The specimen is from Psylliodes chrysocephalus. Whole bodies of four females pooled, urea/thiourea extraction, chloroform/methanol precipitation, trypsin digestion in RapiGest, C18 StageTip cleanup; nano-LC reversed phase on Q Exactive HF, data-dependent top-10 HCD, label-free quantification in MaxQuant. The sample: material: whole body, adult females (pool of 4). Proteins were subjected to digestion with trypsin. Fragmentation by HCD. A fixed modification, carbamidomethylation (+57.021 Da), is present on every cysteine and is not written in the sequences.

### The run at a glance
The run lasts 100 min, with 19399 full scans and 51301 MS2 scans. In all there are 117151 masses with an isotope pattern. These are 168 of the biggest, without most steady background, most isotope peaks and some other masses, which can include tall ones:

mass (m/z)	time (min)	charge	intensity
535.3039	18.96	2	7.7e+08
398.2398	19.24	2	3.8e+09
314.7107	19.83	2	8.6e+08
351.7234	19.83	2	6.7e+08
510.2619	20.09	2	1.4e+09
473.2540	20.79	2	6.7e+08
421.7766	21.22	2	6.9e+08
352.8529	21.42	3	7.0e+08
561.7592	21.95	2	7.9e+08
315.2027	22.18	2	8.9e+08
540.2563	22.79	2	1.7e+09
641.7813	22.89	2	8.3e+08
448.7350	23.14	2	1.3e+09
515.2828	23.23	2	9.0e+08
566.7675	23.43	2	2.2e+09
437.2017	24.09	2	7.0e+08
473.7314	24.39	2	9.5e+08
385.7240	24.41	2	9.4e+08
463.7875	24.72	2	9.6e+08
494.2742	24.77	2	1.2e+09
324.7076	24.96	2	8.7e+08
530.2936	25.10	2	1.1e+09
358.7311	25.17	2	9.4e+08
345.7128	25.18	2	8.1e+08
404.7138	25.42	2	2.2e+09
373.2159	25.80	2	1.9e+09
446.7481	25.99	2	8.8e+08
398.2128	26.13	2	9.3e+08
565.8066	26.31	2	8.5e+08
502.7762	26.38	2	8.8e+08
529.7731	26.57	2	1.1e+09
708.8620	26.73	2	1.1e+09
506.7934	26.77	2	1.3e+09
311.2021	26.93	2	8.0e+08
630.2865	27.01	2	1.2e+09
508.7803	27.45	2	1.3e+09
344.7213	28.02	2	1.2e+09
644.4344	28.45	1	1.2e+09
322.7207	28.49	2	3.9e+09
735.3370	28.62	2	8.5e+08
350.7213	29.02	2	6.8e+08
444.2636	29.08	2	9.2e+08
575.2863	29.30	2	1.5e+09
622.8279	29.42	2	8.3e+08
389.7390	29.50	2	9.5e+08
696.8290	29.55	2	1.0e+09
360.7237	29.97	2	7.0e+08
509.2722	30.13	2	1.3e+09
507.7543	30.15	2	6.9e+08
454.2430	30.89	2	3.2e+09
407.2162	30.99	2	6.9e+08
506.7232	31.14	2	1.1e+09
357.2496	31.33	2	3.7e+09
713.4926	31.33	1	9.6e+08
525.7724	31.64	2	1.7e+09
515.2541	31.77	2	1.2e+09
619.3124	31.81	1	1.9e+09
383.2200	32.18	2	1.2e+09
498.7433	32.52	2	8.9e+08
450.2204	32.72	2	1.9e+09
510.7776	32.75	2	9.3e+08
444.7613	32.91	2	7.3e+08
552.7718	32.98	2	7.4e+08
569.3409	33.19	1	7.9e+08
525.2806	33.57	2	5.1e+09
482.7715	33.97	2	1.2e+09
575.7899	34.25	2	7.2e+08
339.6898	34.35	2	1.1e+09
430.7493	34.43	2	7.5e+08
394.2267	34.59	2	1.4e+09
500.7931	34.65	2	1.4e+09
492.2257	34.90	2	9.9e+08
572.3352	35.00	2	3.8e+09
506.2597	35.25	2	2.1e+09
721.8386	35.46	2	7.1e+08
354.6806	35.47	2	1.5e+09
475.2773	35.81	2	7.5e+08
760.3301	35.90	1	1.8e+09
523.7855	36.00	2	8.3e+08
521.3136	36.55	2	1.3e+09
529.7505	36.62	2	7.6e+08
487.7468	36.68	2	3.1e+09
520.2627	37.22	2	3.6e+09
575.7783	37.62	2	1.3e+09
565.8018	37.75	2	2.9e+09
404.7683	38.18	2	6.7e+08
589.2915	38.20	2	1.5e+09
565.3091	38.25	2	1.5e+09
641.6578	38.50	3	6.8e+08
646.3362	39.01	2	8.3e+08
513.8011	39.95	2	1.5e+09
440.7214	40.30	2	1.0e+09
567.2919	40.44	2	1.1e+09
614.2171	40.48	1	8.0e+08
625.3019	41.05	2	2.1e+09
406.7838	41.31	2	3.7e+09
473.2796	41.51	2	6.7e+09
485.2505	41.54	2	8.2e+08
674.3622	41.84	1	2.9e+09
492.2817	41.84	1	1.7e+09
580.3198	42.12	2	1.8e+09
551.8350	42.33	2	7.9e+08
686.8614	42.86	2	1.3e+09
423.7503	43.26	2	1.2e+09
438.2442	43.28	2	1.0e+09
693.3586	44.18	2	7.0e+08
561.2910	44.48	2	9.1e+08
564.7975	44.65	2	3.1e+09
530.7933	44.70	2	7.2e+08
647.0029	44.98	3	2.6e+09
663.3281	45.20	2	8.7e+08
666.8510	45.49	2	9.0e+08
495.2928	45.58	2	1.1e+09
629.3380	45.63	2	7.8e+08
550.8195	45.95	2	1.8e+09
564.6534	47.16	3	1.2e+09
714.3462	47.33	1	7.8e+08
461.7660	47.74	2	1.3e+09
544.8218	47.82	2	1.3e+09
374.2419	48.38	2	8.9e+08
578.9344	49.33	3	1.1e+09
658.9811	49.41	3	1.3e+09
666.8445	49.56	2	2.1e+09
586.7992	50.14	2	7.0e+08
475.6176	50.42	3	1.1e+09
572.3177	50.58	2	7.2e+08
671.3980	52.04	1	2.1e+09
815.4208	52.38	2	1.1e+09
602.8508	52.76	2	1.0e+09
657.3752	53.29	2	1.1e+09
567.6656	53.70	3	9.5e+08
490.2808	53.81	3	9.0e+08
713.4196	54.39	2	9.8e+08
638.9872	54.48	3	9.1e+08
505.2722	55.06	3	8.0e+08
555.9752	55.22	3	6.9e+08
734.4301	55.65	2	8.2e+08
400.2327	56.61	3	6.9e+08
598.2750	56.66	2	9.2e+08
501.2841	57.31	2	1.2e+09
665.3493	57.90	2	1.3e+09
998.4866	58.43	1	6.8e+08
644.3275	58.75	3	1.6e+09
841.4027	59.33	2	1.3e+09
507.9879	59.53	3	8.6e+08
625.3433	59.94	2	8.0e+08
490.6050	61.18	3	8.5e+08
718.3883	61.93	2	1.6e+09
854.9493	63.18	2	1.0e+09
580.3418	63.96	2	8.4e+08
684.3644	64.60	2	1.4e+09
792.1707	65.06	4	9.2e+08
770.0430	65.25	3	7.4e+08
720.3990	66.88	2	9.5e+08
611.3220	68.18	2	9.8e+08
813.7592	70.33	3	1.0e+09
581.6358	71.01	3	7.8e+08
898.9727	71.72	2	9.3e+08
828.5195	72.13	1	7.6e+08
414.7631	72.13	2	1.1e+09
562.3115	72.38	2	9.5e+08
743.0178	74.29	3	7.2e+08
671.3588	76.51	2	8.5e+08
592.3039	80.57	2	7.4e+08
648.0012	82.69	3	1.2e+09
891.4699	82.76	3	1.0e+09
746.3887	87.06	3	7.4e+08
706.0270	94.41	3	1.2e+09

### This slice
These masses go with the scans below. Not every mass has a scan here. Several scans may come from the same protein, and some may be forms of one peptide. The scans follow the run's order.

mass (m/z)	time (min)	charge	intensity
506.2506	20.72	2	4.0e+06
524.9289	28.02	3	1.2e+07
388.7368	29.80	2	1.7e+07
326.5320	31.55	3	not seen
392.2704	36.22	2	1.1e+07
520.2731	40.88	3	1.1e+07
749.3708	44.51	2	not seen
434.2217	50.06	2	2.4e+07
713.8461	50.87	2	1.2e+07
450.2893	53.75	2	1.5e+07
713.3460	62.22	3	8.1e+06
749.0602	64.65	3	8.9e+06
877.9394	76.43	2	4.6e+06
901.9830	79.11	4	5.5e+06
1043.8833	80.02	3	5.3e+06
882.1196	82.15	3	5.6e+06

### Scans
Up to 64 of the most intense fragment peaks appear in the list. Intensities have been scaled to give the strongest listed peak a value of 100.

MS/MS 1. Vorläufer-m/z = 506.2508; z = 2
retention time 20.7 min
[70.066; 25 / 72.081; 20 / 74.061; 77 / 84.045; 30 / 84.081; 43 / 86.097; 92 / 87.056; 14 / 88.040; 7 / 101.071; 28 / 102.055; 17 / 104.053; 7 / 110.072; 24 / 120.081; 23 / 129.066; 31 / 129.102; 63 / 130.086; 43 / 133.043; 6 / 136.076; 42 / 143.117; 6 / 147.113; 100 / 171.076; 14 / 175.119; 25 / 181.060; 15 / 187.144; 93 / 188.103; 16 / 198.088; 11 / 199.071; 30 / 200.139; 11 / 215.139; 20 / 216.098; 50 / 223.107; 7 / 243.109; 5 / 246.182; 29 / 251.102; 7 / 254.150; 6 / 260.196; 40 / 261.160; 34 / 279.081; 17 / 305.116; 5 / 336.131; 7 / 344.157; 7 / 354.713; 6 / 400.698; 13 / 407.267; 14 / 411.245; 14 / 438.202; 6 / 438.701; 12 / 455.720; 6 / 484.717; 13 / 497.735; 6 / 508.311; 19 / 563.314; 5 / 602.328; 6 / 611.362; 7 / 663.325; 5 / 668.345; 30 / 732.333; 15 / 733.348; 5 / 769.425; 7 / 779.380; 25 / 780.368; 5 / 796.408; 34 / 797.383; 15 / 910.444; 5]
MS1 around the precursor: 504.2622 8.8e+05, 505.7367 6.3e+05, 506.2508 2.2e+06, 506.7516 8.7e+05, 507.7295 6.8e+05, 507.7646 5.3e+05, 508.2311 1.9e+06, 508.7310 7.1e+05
Interpreted peaks: 74.061 -> a1+; 84.045 -> Q-NH3 immonium; 84.081 -> K-NH3 immonium; 86.097 -> L/I immonium; 87.056 -> N immonium; 101.071 -> Q immonium; 120.081 -> F immonium; 129.102 -> y1-H2O+; 130.086 -> y1-NH3+; 133.043 -> C(cam) immonium; 147.113 -> y1+; 188.103 -> a2+; 198.088 -> b2-H2O+; 199.071 -> b2-NH3+; 216.098 -> b2+; 243.109 -> internal-NQ; 260.196 -> y2+; 261.160 -> internal-FL; 344.157 -> b3+; 407.267 -> y3+; 455.720 -> y7++; 497.735 -> parent-NH3++; 508.311 -> y4+; 668.345 -> y5+; 779.380 -> y6-NH3+; 796.408 -> y6+; 910.444 -> y7+
Potential peptides:
1) TNQCTFLK (0.50)
2) TNQCTFIK (0.50)
From: Uncharacterized protein (PSYICH_LOCUS10808, A0A9P0GJ84)

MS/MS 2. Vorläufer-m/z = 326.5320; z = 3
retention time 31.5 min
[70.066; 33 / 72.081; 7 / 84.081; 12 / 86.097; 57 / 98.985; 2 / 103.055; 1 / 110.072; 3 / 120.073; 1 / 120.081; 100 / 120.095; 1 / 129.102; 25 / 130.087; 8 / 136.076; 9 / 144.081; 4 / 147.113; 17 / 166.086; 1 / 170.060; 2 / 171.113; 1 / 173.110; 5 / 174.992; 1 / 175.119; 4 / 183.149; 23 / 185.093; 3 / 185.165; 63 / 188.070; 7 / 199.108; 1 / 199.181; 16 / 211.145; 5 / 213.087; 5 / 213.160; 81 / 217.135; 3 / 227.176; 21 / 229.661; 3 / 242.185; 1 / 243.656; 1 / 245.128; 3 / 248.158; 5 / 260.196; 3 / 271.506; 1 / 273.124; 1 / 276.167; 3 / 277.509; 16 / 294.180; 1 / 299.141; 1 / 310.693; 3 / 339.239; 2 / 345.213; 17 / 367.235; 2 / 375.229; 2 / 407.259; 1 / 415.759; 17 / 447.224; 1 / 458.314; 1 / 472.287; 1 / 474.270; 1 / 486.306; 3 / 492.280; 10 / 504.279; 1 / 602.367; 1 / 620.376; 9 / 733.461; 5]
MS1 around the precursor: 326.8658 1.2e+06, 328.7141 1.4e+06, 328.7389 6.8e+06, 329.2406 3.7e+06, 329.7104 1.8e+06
Interpreted peaks: 70.066 -> P immonium; 84.081 -> K-NH3 immonium; 86.097 -> L/I immonium; 120.081 -> F immonium; 129.102 -> y1-H2O+; 130.087 -> y1-NH3+; 147.113 -> y1+; 171.113 -> internal-PT-CO; 173.110 -> y3++; 183.149 -> internal-PI-CO; 199.108 -> internal-PT; 211.145 -> internal-PI; 217.135 -> a2+; 242.185 -> internal-IK; 243.656 -> b4++; 245.128 -> b2+; 248.158 -> y2+; 277.509 -> y7+++; 310.693 -> y5++; 339.239 -> internal-PIK; 345.213 -> y3+; 367.235 -> y6++; 415.759 -> y7++; 458.314 -> a4+; 474.270 -> y4-H2O+; 486.306 -> b4+; 492.280 -> y4+; 602.367 -> y5-H2O+; 620.376 -> y5+; 733.461 -> y6+
Potential peptides:
1) FPIKFPTK (0.99)
From: Uncharacterized protein (PSYICH_LOCUS10808, A0A9P0GJ84)

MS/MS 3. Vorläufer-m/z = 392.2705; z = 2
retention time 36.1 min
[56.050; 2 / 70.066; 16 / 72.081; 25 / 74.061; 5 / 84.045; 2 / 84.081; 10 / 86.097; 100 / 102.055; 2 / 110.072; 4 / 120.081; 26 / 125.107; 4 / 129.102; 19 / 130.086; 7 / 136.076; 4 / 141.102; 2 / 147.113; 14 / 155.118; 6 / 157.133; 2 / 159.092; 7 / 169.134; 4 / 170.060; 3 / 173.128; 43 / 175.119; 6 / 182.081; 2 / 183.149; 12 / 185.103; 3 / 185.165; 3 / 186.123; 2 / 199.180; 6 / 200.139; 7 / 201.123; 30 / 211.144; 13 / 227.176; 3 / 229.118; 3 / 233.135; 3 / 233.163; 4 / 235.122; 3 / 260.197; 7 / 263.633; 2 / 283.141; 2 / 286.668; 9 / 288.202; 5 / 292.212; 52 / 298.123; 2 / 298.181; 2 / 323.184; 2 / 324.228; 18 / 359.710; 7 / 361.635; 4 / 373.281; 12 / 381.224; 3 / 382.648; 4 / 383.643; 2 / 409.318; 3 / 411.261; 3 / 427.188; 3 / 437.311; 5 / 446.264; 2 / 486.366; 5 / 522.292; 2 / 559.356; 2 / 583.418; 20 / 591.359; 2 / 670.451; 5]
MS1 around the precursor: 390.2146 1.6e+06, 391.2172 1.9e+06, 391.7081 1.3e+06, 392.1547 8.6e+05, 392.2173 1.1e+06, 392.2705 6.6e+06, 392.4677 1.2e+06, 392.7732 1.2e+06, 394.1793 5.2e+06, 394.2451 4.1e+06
Interpreted peaks: 70.066 -> P immonium; 84.081 -> K-NH3 immonium; 86.097 -> L/I immonium; 129.102 -> y1-H2O+; 130.086 -> y1-NH3+; 147.113 -> y1+; 173.128 -> a2+; 183.149 -> internal-PI-CO; 199.180 -> internal-IL-CO; 201.123 -> b2+; 211.144 -> internal-PI; 227.176 -> internal-IL; 260.197 -> y2+; 292.212 -> y5++; 324.228 -> internal-PIL; 373.281 -> y3+; 411.261 -> b4+; 437.311 -> internal-PILL; 486.366 -> y4+; 583.418 -> y5+; 670.451 -> y6+
Potential peptides:
1) LSPILLK (0.70)
2) ISPILLK (0.20)
From: CRAL-TRIO domain-containing protein (PSYICH_LOCUS8424, A0A9P0GGD7)

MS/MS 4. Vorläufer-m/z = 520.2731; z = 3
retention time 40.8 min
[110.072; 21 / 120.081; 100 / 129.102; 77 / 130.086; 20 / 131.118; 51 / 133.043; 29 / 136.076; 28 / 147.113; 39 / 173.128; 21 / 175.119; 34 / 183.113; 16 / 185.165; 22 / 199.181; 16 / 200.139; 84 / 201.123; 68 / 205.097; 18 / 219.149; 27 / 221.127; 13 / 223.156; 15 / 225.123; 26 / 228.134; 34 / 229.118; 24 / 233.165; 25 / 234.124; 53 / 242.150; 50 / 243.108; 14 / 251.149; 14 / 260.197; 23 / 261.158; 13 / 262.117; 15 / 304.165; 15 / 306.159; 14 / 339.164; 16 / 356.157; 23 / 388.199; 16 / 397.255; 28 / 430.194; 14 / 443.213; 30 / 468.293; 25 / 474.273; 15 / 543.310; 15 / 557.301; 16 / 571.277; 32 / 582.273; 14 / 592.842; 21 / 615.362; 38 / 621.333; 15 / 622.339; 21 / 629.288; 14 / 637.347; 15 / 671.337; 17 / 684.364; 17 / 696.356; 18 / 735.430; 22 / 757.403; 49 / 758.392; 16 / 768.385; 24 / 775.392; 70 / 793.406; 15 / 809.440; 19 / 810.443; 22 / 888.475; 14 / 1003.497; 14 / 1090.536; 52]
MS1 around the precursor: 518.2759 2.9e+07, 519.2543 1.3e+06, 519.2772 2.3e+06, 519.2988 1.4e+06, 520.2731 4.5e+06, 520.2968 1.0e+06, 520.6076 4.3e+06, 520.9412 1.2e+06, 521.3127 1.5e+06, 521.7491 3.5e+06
Interpreted peaks: 110.072 -> H immonium; 120.081 -> F immonium; 129.102 -> y1-H2O+; 130.086 -> y1-NH3+; 133.043 -> C(cam) immonium; 147.113 -> y1+; 225.123 -> b2-NH3+; 242.150 -> b2+; 260.197 -> y2+; 339.164 -> b3-NH3+; 388.199 -> y6++; 397.255 -> y3+; 430.194 -> internal-NISD; 468.293 -> y4+; 615.362 -> y5+; 671.337 -> b6+; 775.392 -> y6+; 888.475 -> y7+; 1003.497 -> y8+; 1090.536 -> y9+
Potential peptides:
1) LQNISDICFAHIK (0.99)
From: Uncharacterized protein (PSYICH_LOCUS10808, A0A9P0GJ84)

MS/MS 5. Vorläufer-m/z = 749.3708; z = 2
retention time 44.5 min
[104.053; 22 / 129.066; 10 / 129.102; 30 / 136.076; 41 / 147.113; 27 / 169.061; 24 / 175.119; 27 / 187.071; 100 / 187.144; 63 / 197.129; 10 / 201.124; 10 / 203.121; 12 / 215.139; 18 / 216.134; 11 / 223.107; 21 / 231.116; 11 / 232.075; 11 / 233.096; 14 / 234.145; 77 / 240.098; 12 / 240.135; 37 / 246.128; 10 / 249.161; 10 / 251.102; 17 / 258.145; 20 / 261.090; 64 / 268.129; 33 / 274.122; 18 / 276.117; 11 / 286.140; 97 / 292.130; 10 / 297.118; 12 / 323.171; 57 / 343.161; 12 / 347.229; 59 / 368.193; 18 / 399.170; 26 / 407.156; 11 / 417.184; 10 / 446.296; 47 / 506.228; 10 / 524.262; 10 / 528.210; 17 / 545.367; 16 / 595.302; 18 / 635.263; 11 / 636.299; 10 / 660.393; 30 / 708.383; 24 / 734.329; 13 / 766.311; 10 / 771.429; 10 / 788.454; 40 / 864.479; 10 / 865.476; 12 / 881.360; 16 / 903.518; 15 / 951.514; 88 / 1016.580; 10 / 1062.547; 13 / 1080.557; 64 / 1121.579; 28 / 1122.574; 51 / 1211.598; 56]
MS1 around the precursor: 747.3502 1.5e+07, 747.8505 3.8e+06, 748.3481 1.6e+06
Interpreted peaks: 104.053 -> M immonium; 129.102 -> y1-H2O+; 136.076 -> Y immonium; 147.113 -> y1+; 169.061 -> b2-H2O+; 187.071 -> b2+; 201.124 -> internal-IS; 203.121 -> internal-VM-CO; 216.134 -> y2-H2O+; 231.116 -> internal-VM; 233.096 -> internal-ME-CO; 234.145 -> y2+; 258.145 -> a3+; 261.090 -> internal-ME; 268.129 -> b3-H2O+; 286.140 -> b3+; 292.130 -> internal-YQ; 343.161 -> internal-QDV; 347.229 -> y3+; 399.170 -> b4-H2O+; 407.156 -> internal-YQD; 417.184 -> b4+; 446.296 -> y4+; 506.228 -> internal-YQDV; 528.210 -> b5-H2O+; 545.367 -> y5+; 660.393 -> y6+; 771.429 -> y7-NH3+; 788.454 -> y7+; 951.514 -> y8+; 1062.547 -> y9-H2O+; 1080.557 -> y9+; 1211.598 -> y10+
Potential peptides:
1) EGVMEYQDVVISK isolated at M+1 (0.99)
From: Uncharacterized protein (PSYICH_LOCUS10808, A0A9P0GJ84)

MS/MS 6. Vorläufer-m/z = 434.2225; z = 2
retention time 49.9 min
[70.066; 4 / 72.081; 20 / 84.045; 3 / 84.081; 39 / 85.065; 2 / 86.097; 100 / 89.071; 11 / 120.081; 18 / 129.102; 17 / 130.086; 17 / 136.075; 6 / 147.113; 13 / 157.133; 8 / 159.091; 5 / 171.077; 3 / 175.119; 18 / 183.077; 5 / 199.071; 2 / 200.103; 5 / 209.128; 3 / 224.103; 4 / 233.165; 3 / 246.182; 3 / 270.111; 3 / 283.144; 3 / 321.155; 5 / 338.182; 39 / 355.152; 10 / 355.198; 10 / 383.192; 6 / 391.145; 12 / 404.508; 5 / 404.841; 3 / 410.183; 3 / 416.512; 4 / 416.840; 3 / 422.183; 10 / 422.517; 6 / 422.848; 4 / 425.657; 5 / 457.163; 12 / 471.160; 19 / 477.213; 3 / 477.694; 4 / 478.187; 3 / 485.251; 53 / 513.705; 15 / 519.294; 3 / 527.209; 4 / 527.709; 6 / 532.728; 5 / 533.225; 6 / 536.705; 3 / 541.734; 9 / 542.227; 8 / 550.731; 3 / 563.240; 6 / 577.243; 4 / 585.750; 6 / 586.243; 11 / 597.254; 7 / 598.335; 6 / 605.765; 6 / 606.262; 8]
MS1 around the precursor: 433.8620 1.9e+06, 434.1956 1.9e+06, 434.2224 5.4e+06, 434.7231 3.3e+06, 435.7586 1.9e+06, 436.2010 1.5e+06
Interpreted peaks: 84.045 -> a1+; 86.097 -> L/I immonium; 120.081 -> F immonium; 136.075 -> Y immonium; 171.077 -> a2+; 175.119 -> y1+; 199.071 -> b2+; 270.111 -> b3+; 355.198 -> a4+; 383.192 -> b4+; 485.251 -> y3+; 598.335 -> y4+
Potential peptides:
1) (-17.03)-QSALYFR (0.55)
2) (-17.03)-QSALFYR (0.30)
From: Uncharacterized protein (PSYICH_LOCUS1490, A0A9P0G3D4), if the peptide is right

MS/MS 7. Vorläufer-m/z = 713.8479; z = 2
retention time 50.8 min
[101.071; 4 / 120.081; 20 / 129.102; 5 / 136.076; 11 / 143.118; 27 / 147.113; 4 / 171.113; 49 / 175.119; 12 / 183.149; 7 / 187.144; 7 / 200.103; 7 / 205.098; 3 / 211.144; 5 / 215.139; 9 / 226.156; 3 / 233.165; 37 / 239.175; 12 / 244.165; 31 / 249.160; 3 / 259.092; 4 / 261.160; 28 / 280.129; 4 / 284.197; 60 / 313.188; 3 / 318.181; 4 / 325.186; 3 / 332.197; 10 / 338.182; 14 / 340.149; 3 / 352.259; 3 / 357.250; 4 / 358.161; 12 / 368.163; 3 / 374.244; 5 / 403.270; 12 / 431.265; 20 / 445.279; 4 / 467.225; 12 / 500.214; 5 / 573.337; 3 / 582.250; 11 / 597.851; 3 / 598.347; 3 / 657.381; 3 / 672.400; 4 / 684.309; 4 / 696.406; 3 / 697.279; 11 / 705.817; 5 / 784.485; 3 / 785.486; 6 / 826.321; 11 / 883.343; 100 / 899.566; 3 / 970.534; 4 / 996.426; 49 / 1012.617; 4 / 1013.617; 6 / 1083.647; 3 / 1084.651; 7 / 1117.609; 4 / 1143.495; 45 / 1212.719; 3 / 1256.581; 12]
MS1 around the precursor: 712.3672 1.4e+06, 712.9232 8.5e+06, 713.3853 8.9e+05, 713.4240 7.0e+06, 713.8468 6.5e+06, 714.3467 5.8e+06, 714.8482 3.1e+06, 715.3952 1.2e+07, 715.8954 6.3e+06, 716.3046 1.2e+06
Interpreted peaks: 120.081 -> F immonium; 136.076 -> Y immonium; 143.118 -> a2+; 171.113 -> b2+; 175.119 -> y1+; 233.165 -> internal-IF-CO; 261.160 -> internal-IF; 284.197 -> b3+; 318.181 -> internal-FLG; 338.182 -> y2+; 374.244 -> internal-IFL; 403.270 -> a4+; 431.265 -> b4+; 467.225 -> y3+; 582.250 -> y4+; 697.279 -> y5+; 826.321 -> y6+; 883.343 -> y7+; 996.426 -> y8+; 1143.495 -> y9+; 1256.581 -> y10+
Potential peptides:
1) AVIFLGEDDEYR (0.99)
From: Uncharacterized protein (PSYICH_LOCUS10808, A0A9P0GJ84)

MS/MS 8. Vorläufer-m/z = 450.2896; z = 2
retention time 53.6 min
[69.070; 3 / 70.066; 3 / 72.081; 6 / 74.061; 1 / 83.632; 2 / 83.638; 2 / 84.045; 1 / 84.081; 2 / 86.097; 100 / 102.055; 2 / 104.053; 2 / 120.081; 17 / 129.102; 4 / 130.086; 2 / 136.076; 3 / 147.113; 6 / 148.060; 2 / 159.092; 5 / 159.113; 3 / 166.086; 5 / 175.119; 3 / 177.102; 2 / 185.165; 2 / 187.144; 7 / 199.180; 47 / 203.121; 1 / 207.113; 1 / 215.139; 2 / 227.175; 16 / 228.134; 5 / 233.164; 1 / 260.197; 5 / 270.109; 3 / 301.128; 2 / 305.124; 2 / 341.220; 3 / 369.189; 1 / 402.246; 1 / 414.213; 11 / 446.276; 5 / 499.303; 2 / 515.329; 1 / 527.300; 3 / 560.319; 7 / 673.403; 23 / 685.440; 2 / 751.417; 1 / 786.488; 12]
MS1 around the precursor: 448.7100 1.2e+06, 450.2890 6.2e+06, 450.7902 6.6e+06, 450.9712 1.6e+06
Interpreted peaks: 84.081 -> K-NH3 immonium; 86.097 -> L/I immonium; 129.102 -> y1-H2O+; 130.086 -> y1-NH3+; 147.113 -> y1+; 159.092 -> W immonium; 199.180 -> a2+; 227.175 -> b2+; 228.134 -> internal-LN; 260.197 -> y2+; 301.128 -> internal-NW; 341.220 -> internal-LLN; 414.213 -> internal-LNW; 446.276 -> y3+; 527.300 -> internal-LLNW; 560.319 -> y4+; 673.403 -> y5+; 786.488 -> y6+
Potential peptides:
1) ILLNWIK (0.99)
From: Uncharacterized protein (PSYICH_LOCUS1490, A0A9P0G3D4)

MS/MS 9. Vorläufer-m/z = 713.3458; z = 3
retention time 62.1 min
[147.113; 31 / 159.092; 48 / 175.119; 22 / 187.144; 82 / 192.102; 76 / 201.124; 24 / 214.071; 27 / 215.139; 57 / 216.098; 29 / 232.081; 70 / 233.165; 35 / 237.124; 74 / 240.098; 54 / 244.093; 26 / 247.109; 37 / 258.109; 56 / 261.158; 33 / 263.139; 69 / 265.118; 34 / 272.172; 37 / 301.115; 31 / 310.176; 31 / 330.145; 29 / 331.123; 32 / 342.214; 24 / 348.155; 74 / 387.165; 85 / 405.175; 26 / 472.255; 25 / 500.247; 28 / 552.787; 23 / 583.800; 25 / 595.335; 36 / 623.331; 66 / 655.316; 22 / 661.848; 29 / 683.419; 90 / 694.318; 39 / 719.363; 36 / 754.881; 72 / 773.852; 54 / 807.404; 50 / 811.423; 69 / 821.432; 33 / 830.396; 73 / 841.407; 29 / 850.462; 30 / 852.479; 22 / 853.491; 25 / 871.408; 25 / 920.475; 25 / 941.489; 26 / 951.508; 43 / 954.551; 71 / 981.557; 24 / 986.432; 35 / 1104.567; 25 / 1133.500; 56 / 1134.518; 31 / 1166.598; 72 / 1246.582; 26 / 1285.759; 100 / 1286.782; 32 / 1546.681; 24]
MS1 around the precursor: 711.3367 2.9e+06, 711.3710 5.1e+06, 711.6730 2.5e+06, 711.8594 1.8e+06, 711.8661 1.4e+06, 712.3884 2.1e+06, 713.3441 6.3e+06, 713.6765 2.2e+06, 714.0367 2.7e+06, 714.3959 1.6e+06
Interpreted peaks: 147.113 -> y1+; 237.124 -> y3++; 247.109 -> b2-H2O+; 265.118 -> b2+; 301.115 -> internal-GDQ; 310.176 -> y2+; 348.155 -> b3-H2O+; 773.852 -> y12++; 830.396 -> y13++; 871.408 -> y6+; 986.432 -> y7+; 1133.500 -> y8+; 1246.582 -> y9+; 1546.681 -> y12+
Potential peptides:
1) YTTIIGDQLFDNHFYYK (0.99)
From: Uncharacterized protein (PSYICH_LOCUS10808, A0A9P0GJ84)

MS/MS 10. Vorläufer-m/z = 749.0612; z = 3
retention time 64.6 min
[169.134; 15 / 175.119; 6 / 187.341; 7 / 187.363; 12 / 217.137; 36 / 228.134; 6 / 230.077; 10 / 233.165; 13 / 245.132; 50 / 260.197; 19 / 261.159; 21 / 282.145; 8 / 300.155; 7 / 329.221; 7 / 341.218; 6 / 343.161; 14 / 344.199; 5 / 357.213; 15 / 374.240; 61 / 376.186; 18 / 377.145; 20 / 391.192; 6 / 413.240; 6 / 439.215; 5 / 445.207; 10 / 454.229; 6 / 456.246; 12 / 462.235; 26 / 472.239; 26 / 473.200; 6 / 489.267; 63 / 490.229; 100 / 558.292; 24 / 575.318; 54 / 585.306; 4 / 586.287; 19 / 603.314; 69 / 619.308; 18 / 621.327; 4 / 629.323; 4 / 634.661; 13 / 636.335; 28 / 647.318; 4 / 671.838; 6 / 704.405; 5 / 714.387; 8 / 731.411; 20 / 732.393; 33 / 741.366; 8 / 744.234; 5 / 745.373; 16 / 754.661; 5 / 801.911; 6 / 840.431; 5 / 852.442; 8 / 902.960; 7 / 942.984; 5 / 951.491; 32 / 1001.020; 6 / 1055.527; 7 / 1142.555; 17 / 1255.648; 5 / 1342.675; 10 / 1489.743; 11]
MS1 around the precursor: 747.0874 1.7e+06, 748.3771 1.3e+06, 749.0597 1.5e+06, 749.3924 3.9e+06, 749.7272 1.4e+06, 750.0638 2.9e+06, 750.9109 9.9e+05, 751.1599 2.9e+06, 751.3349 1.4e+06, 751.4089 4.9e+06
Interpreted peaks: 175.119 -> y1+; 217.137 -> a2+; 245.132 -> b2+; 282.145 -> internal-PTT-H2O; 300.155 -> internal-PTT; 344.199 -> b3+; 391.192 -> y3+; 413.240 -> internal-PTTI; 619.308 -> y11-H2O++; 634.661 -> y17+++; 671.838 -> y12++; 741.366 -> y6+; 745.373 -> y13++; 801.911 -> y14++; 840.431 -> y7+; 852.442 -> y15++; 902.960 -> y16++; 942.984 -> y17-NH3++; 951.491 -> y17++; 1001.020 -> y18++; 1055.527 -> y9+; 1142.555 -> y10+; 1255.648 -> y11+; 1342.675 -> y12+; 1489.743 -> y13+
Potential peptides:
1) IMVPTTIFSISSQVNHVTDR (0.99)
From: ER lumen protein-retaining receptor (PSYICH_LOCUS10250, A0A9P0CWA3)

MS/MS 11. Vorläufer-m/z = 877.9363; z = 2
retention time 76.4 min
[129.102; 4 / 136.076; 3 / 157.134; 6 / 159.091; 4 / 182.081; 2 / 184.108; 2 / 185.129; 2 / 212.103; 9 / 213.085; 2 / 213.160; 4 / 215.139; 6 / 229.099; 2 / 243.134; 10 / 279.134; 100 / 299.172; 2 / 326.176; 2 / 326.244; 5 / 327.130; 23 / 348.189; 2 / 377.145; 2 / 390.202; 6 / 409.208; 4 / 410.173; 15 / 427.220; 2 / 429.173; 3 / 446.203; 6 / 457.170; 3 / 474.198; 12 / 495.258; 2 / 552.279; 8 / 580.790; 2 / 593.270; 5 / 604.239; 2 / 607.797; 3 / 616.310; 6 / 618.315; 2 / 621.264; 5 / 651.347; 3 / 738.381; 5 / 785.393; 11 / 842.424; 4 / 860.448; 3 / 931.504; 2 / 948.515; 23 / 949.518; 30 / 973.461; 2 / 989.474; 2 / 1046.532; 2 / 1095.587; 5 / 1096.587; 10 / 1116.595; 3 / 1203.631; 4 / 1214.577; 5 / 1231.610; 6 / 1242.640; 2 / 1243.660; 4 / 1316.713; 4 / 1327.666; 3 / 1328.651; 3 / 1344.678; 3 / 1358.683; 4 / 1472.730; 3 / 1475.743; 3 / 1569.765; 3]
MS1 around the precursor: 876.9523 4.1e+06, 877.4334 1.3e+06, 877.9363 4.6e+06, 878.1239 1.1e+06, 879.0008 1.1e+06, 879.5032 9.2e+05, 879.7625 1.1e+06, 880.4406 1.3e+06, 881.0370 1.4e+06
Interpreted peaks: 129.102 -> y1-H2O+; 136.076 -> Y immonium; 326.176 -> b3+; 409.208 -> b4-H2O+; 427.220 -> b4+; 607.797 -> y10++; 1214.577 -> y10+; 1327.666 -> y11+
Potential peptides:
1) DPLTITEVMSYDELK isolated at M+1 (0.65)
From: Uncharacterized protein (PSYICH_LOCUS10808, A0A9P0GJ84), if the peptide is right

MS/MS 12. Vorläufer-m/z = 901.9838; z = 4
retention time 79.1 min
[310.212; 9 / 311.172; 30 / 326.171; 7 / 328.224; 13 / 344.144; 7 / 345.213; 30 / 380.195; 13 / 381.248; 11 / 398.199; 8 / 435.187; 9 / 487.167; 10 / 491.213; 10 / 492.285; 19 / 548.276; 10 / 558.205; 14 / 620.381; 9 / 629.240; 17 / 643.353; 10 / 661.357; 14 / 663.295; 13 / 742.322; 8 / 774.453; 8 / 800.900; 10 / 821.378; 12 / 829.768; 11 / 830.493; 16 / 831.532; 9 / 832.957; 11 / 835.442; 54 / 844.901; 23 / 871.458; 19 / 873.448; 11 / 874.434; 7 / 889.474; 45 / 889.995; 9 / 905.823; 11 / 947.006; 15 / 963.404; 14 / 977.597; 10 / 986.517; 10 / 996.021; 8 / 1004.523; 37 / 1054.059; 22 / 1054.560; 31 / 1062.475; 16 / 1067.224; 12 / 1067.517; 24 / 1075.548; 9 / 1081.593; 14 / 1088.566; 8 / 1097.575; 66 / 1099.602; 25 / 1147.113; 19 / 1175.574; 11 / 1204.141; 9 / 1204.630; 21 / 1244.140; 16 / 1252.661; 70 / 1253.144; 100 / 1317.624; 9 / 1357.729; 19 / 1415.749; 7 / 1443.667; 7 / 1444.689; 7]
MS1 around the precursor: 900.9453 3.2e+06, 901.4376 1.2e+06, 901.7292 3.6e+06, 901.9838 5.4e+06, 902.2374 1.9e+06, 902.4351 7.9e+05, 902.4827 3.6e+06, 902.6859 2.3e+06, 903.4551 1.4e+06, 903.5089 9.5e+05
Interpreted peaks: 310.212 -> b3-H2O+; 311.172 -> internal-PNV; 326.171 -> internal-LDP; 328.224 -> b3+; 344.144 -> internal-DLD; 345.213 -> y3+; 381.248 -> b4-H2O+; 435.187 -> internal-TAFD; 491.213 -> internal-FDLD; 492.285 -> y4+; 620.381 -> y5+; 643.353 -> b6-H2O+; 661.357 -> b6+; 774.453 -> b7+; 832.957 -> y14++; 835.442 -> y22+++; 871.458 -> b8-H2O+; 889.474 -> b8+; 947.006 -> y16++; 977.597 -> y8+; 986.517 -> b9+; 996.021 -> y17-NH3++; 1004.523 -> y17++; 1054.059 -> y18++; 1054.560 -> y18++ isotope; 1081.593 -> b10-H2O+; 1088.566 -> y19-H2O++; 1097.575 -> y19++; 1099.602 -> b10+; 1147.113 -> y20++; 1204.141 -> y21++; 1244.140 -> y22-NH3++; 1252.661 -> y22++; 1357.729 -> y24++
Potential peptides:
1) LLTAFDLDPLPNVSVDDITNNTEKFPIKFPTK isolated at M+2 (0.98)
From: Uncharacterized protein (PSYICH_LOCUS10808, A0A9P0GJ84)

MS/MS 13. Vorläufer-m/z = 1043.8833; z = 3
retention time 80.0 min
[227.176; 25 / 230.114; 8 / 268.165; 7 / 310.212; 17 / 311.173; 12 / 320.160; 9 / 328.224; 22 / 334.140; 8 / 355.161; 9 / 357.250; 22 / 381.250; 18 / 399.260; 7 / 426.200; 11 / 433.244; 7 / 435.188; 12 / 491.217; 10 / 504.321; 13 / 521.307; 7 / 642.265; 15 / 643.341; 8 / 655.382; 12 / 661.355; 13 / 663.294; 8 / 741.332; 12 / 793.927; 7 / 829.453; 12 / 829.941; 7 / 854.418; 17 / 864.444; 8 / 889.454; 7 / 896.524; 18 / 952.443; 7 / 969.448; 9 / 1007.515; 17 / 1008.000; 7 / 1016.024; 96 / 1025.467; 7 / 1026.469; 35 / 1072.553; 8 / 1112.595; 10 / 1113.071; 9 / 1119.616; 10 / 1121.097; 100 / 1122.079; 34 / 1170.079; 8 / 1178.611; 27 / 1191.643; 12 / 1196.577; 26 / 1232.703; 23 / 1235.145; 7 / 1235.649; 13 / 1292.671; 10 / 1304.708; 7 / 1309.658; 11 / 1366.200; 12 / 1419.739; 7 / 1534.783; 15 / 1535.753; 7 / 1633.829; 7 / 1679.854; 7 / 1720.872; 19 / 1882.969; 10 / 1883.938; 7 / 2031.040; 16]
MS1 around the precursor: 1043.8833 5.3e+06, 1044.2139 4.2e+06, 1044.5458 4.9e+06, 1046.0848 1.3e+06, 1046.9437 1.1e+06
Interpreted peaks: 227.176 -> b2+; 310.212 -> b3-H2O+; 311.173 -> internal-PNV; 320.160 -> internal-TAF; 328.224 -> b3+; 334.140 -> internal-AFD; 357.250 -> y3+; 381.250 -> b4-H2O+; 399.260 -> b4+; 433.244 -> internal-LTAF; 435.188 -> internal-TAFD; 491.217 -> internal-FDLD; 504.321 -> y4+; 521.307 -> internal-PLPNV; 643.341 -> b6-H2O+; 661.355 -> b6+; 889.454 -> b8+; 1007.515 -> y18-NH3++; 1016.024 -> y18++; 1072.553 -> y19++; 1112.595 -> y20-NH3++; 1121.097 -> y20++; 1170.079 -> y21-NH3++; 1178.611 -> y21++; 1191.643 -> y10+; 1235.145 -> y22++; 1235.649 -> y22++ isotope; 1292.671 -> y23++; 1304.708 -> y11+; 1366.200 -> y24++; 1419.739 -> y12+; 1534.783 -> y13+; 1633.829 -> y14+; 1720.872 -> y15+; 2031.040 -> y18+
Potential peptides:
1) LLTAFDLDPLPNVSVDDITNNTEKFPIK (0.99)
From: Uncharacterized protein (PSYICH_LOCUS10808, A0A9P0GJ84)

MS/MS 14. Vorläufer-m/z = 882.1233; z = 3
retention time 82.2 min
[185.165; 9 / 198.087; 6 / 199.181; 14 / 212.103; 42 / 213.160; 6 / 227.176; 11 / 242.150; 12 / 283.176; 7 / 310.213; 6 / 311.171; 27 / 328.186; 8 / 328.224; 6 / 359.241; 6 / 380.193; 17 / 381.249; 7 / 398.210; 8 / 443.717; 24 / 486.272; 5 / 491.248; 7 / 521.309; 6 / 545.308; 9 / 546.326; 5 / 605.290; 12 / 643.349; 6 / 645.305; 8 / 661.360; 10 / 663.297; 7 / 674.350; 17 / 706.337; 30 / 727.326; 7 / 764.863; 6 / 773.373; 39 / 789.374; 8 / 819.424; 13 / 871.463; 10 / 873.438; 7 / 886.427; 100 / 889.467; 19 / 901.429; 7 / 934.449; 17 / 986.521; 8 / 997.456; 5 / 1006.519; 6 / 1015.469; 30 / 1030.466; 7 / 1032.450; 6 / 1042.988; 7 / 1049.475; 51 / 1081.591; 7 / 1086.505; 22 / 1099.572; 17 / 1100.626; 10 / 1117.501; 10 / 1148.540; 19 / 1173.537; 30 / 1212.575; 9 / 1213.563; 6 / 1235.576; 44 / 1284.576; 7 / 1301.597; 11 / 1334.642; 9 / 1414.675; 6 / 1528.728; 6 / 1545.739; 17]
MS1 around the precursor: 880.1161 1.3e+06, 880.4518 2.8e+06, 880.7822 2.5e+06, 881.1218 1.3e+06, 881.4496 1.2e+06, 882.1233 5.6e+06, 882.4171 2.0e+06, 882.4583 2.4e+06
Relative to scan 13, this peptide measures about 485.28 Da lighter. Recurring here: scan 13's b2+, b3+, b6+ and b8+. Moved by the same mass: scan 13's y11+ to 819.424 (y7+ here), y12+ to 934.449 (y8+ here), y14+ to 1148.540 (y10+ here), y15+ to 1235.576 (y11+ here), y18+ to 1545.739 (y14+ here).
Interpreted peaks: 199.181 -> a2+; 212.103 -> internal-PN; 227.176 -> b2+; 310.213 -> b3-H2O+; 311.171 -> internal-PNV; 328.224 -> b3+; 381.249 -> b4-H2O+; 491.248 -> y4+; 521.309 -> internal-PLPNV; 546.326 -> b5+; 605.290 -> y5+; 643.349 -> b6-H2O+; 661.360 -> b6+; 706.337 -> y6+; 764.863 -> y14-NH3++; 773.373 -> y14++; 819.424 -> y7+; 871.463 -> b8-H2O+; 889.467 -> b8+; 934.449 -> y8+; 986.521 -> b9+; 1032.450 -> y9-NH3+; 1049.475 -> y9+; 1081.591 -> b10-H2O+; 1148.540 -> y10+; 1235.576 -> y11+; 1334.642 -> y12+; 1545.739 -> y14+
Potential peptides:
1) LLTAFDLDPLPNVSVDDITNNTEK (0.90)
From: Uncharacterized protein (PSYICH_LOCUS10808, A0A9P0GJ84)

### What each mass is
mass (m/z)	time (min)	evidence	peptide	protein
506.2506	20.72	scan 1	TNQCTFLK (I or L uncertain)	Uncharacterized protein (A0A9P0GJ84)
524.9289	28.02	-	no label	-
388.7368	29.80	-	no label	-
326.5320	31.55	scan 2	FPIKFPTK	Uncharacterized protein (A0A9P0GJ84)
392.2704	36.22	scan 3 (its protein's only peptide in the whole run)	LSPILLK (I or L uncertain)	CRAL-TRIO domain-containing protein (A0A9P0GGD7) (rests on one peptide)
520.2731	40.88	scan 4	LQNISDICFAHIK	Uncharacterized protein (A0A9P0GJ84)
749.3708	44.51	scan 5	EGVMEYQDVVISK isolated at M+1	Uncharacterized protein (A0A9P0GJ84)
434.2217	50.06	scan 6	(-17.03)-QSALYFR (uncertain)	Uncharacterized protein (A0A9P0G3D4), if the peptide is right
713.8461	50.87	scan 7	AVIFLGEDDEYR	Uncharacterized protein (A0A9P0GJ84)
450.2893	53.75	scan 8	ILLNWIK	Uncharacterized protein (A0A9P0G3D4)
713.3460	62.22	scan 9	YTTIIGDQLFDNHFYYK	Uncharacterized protein (A0A9P0GJ84)
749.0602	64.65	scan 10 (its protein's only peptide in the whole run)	IMVPTTIFSISSQVNHVTDR	ER lumen protein-retaining receptor (A0A9P0CWA3) (rests on one peptide)
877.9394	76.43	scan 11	DPLTITEVMSYDELK isolated at M+1 (uncertain)	Uncharacterized protein (A0A9P0GJ84), if the peptide is right
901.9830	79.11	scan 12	LLTAFDLDPLPNVSVDDITNNTEKFPIKFPTK isolated at M+2	Uncharacterized protein (A0A9P0GJ84)
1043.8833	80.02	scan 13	LLTAFDLDPLPNVSVDDITNNTEKFPIK	Uncharacterized protein (A0A9P0GJ84)
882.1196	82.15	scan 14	LLTAFDLDPLPNVSVDDITNNTEK	Uncharacterized protein (A0A9P0GJ84)

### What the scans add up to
- Scans 1, 2, 4, 5, 7, 9, 12, 13 and 14: 9 peptides of Uncharacterized protein (PSYICH_LOCUS10808, A0A9P0GJ84). These scans cover residues 19-58, 121-132, 215-227, 274-290 and 351-363 of its 892 residues. Scan 11 may belong here too.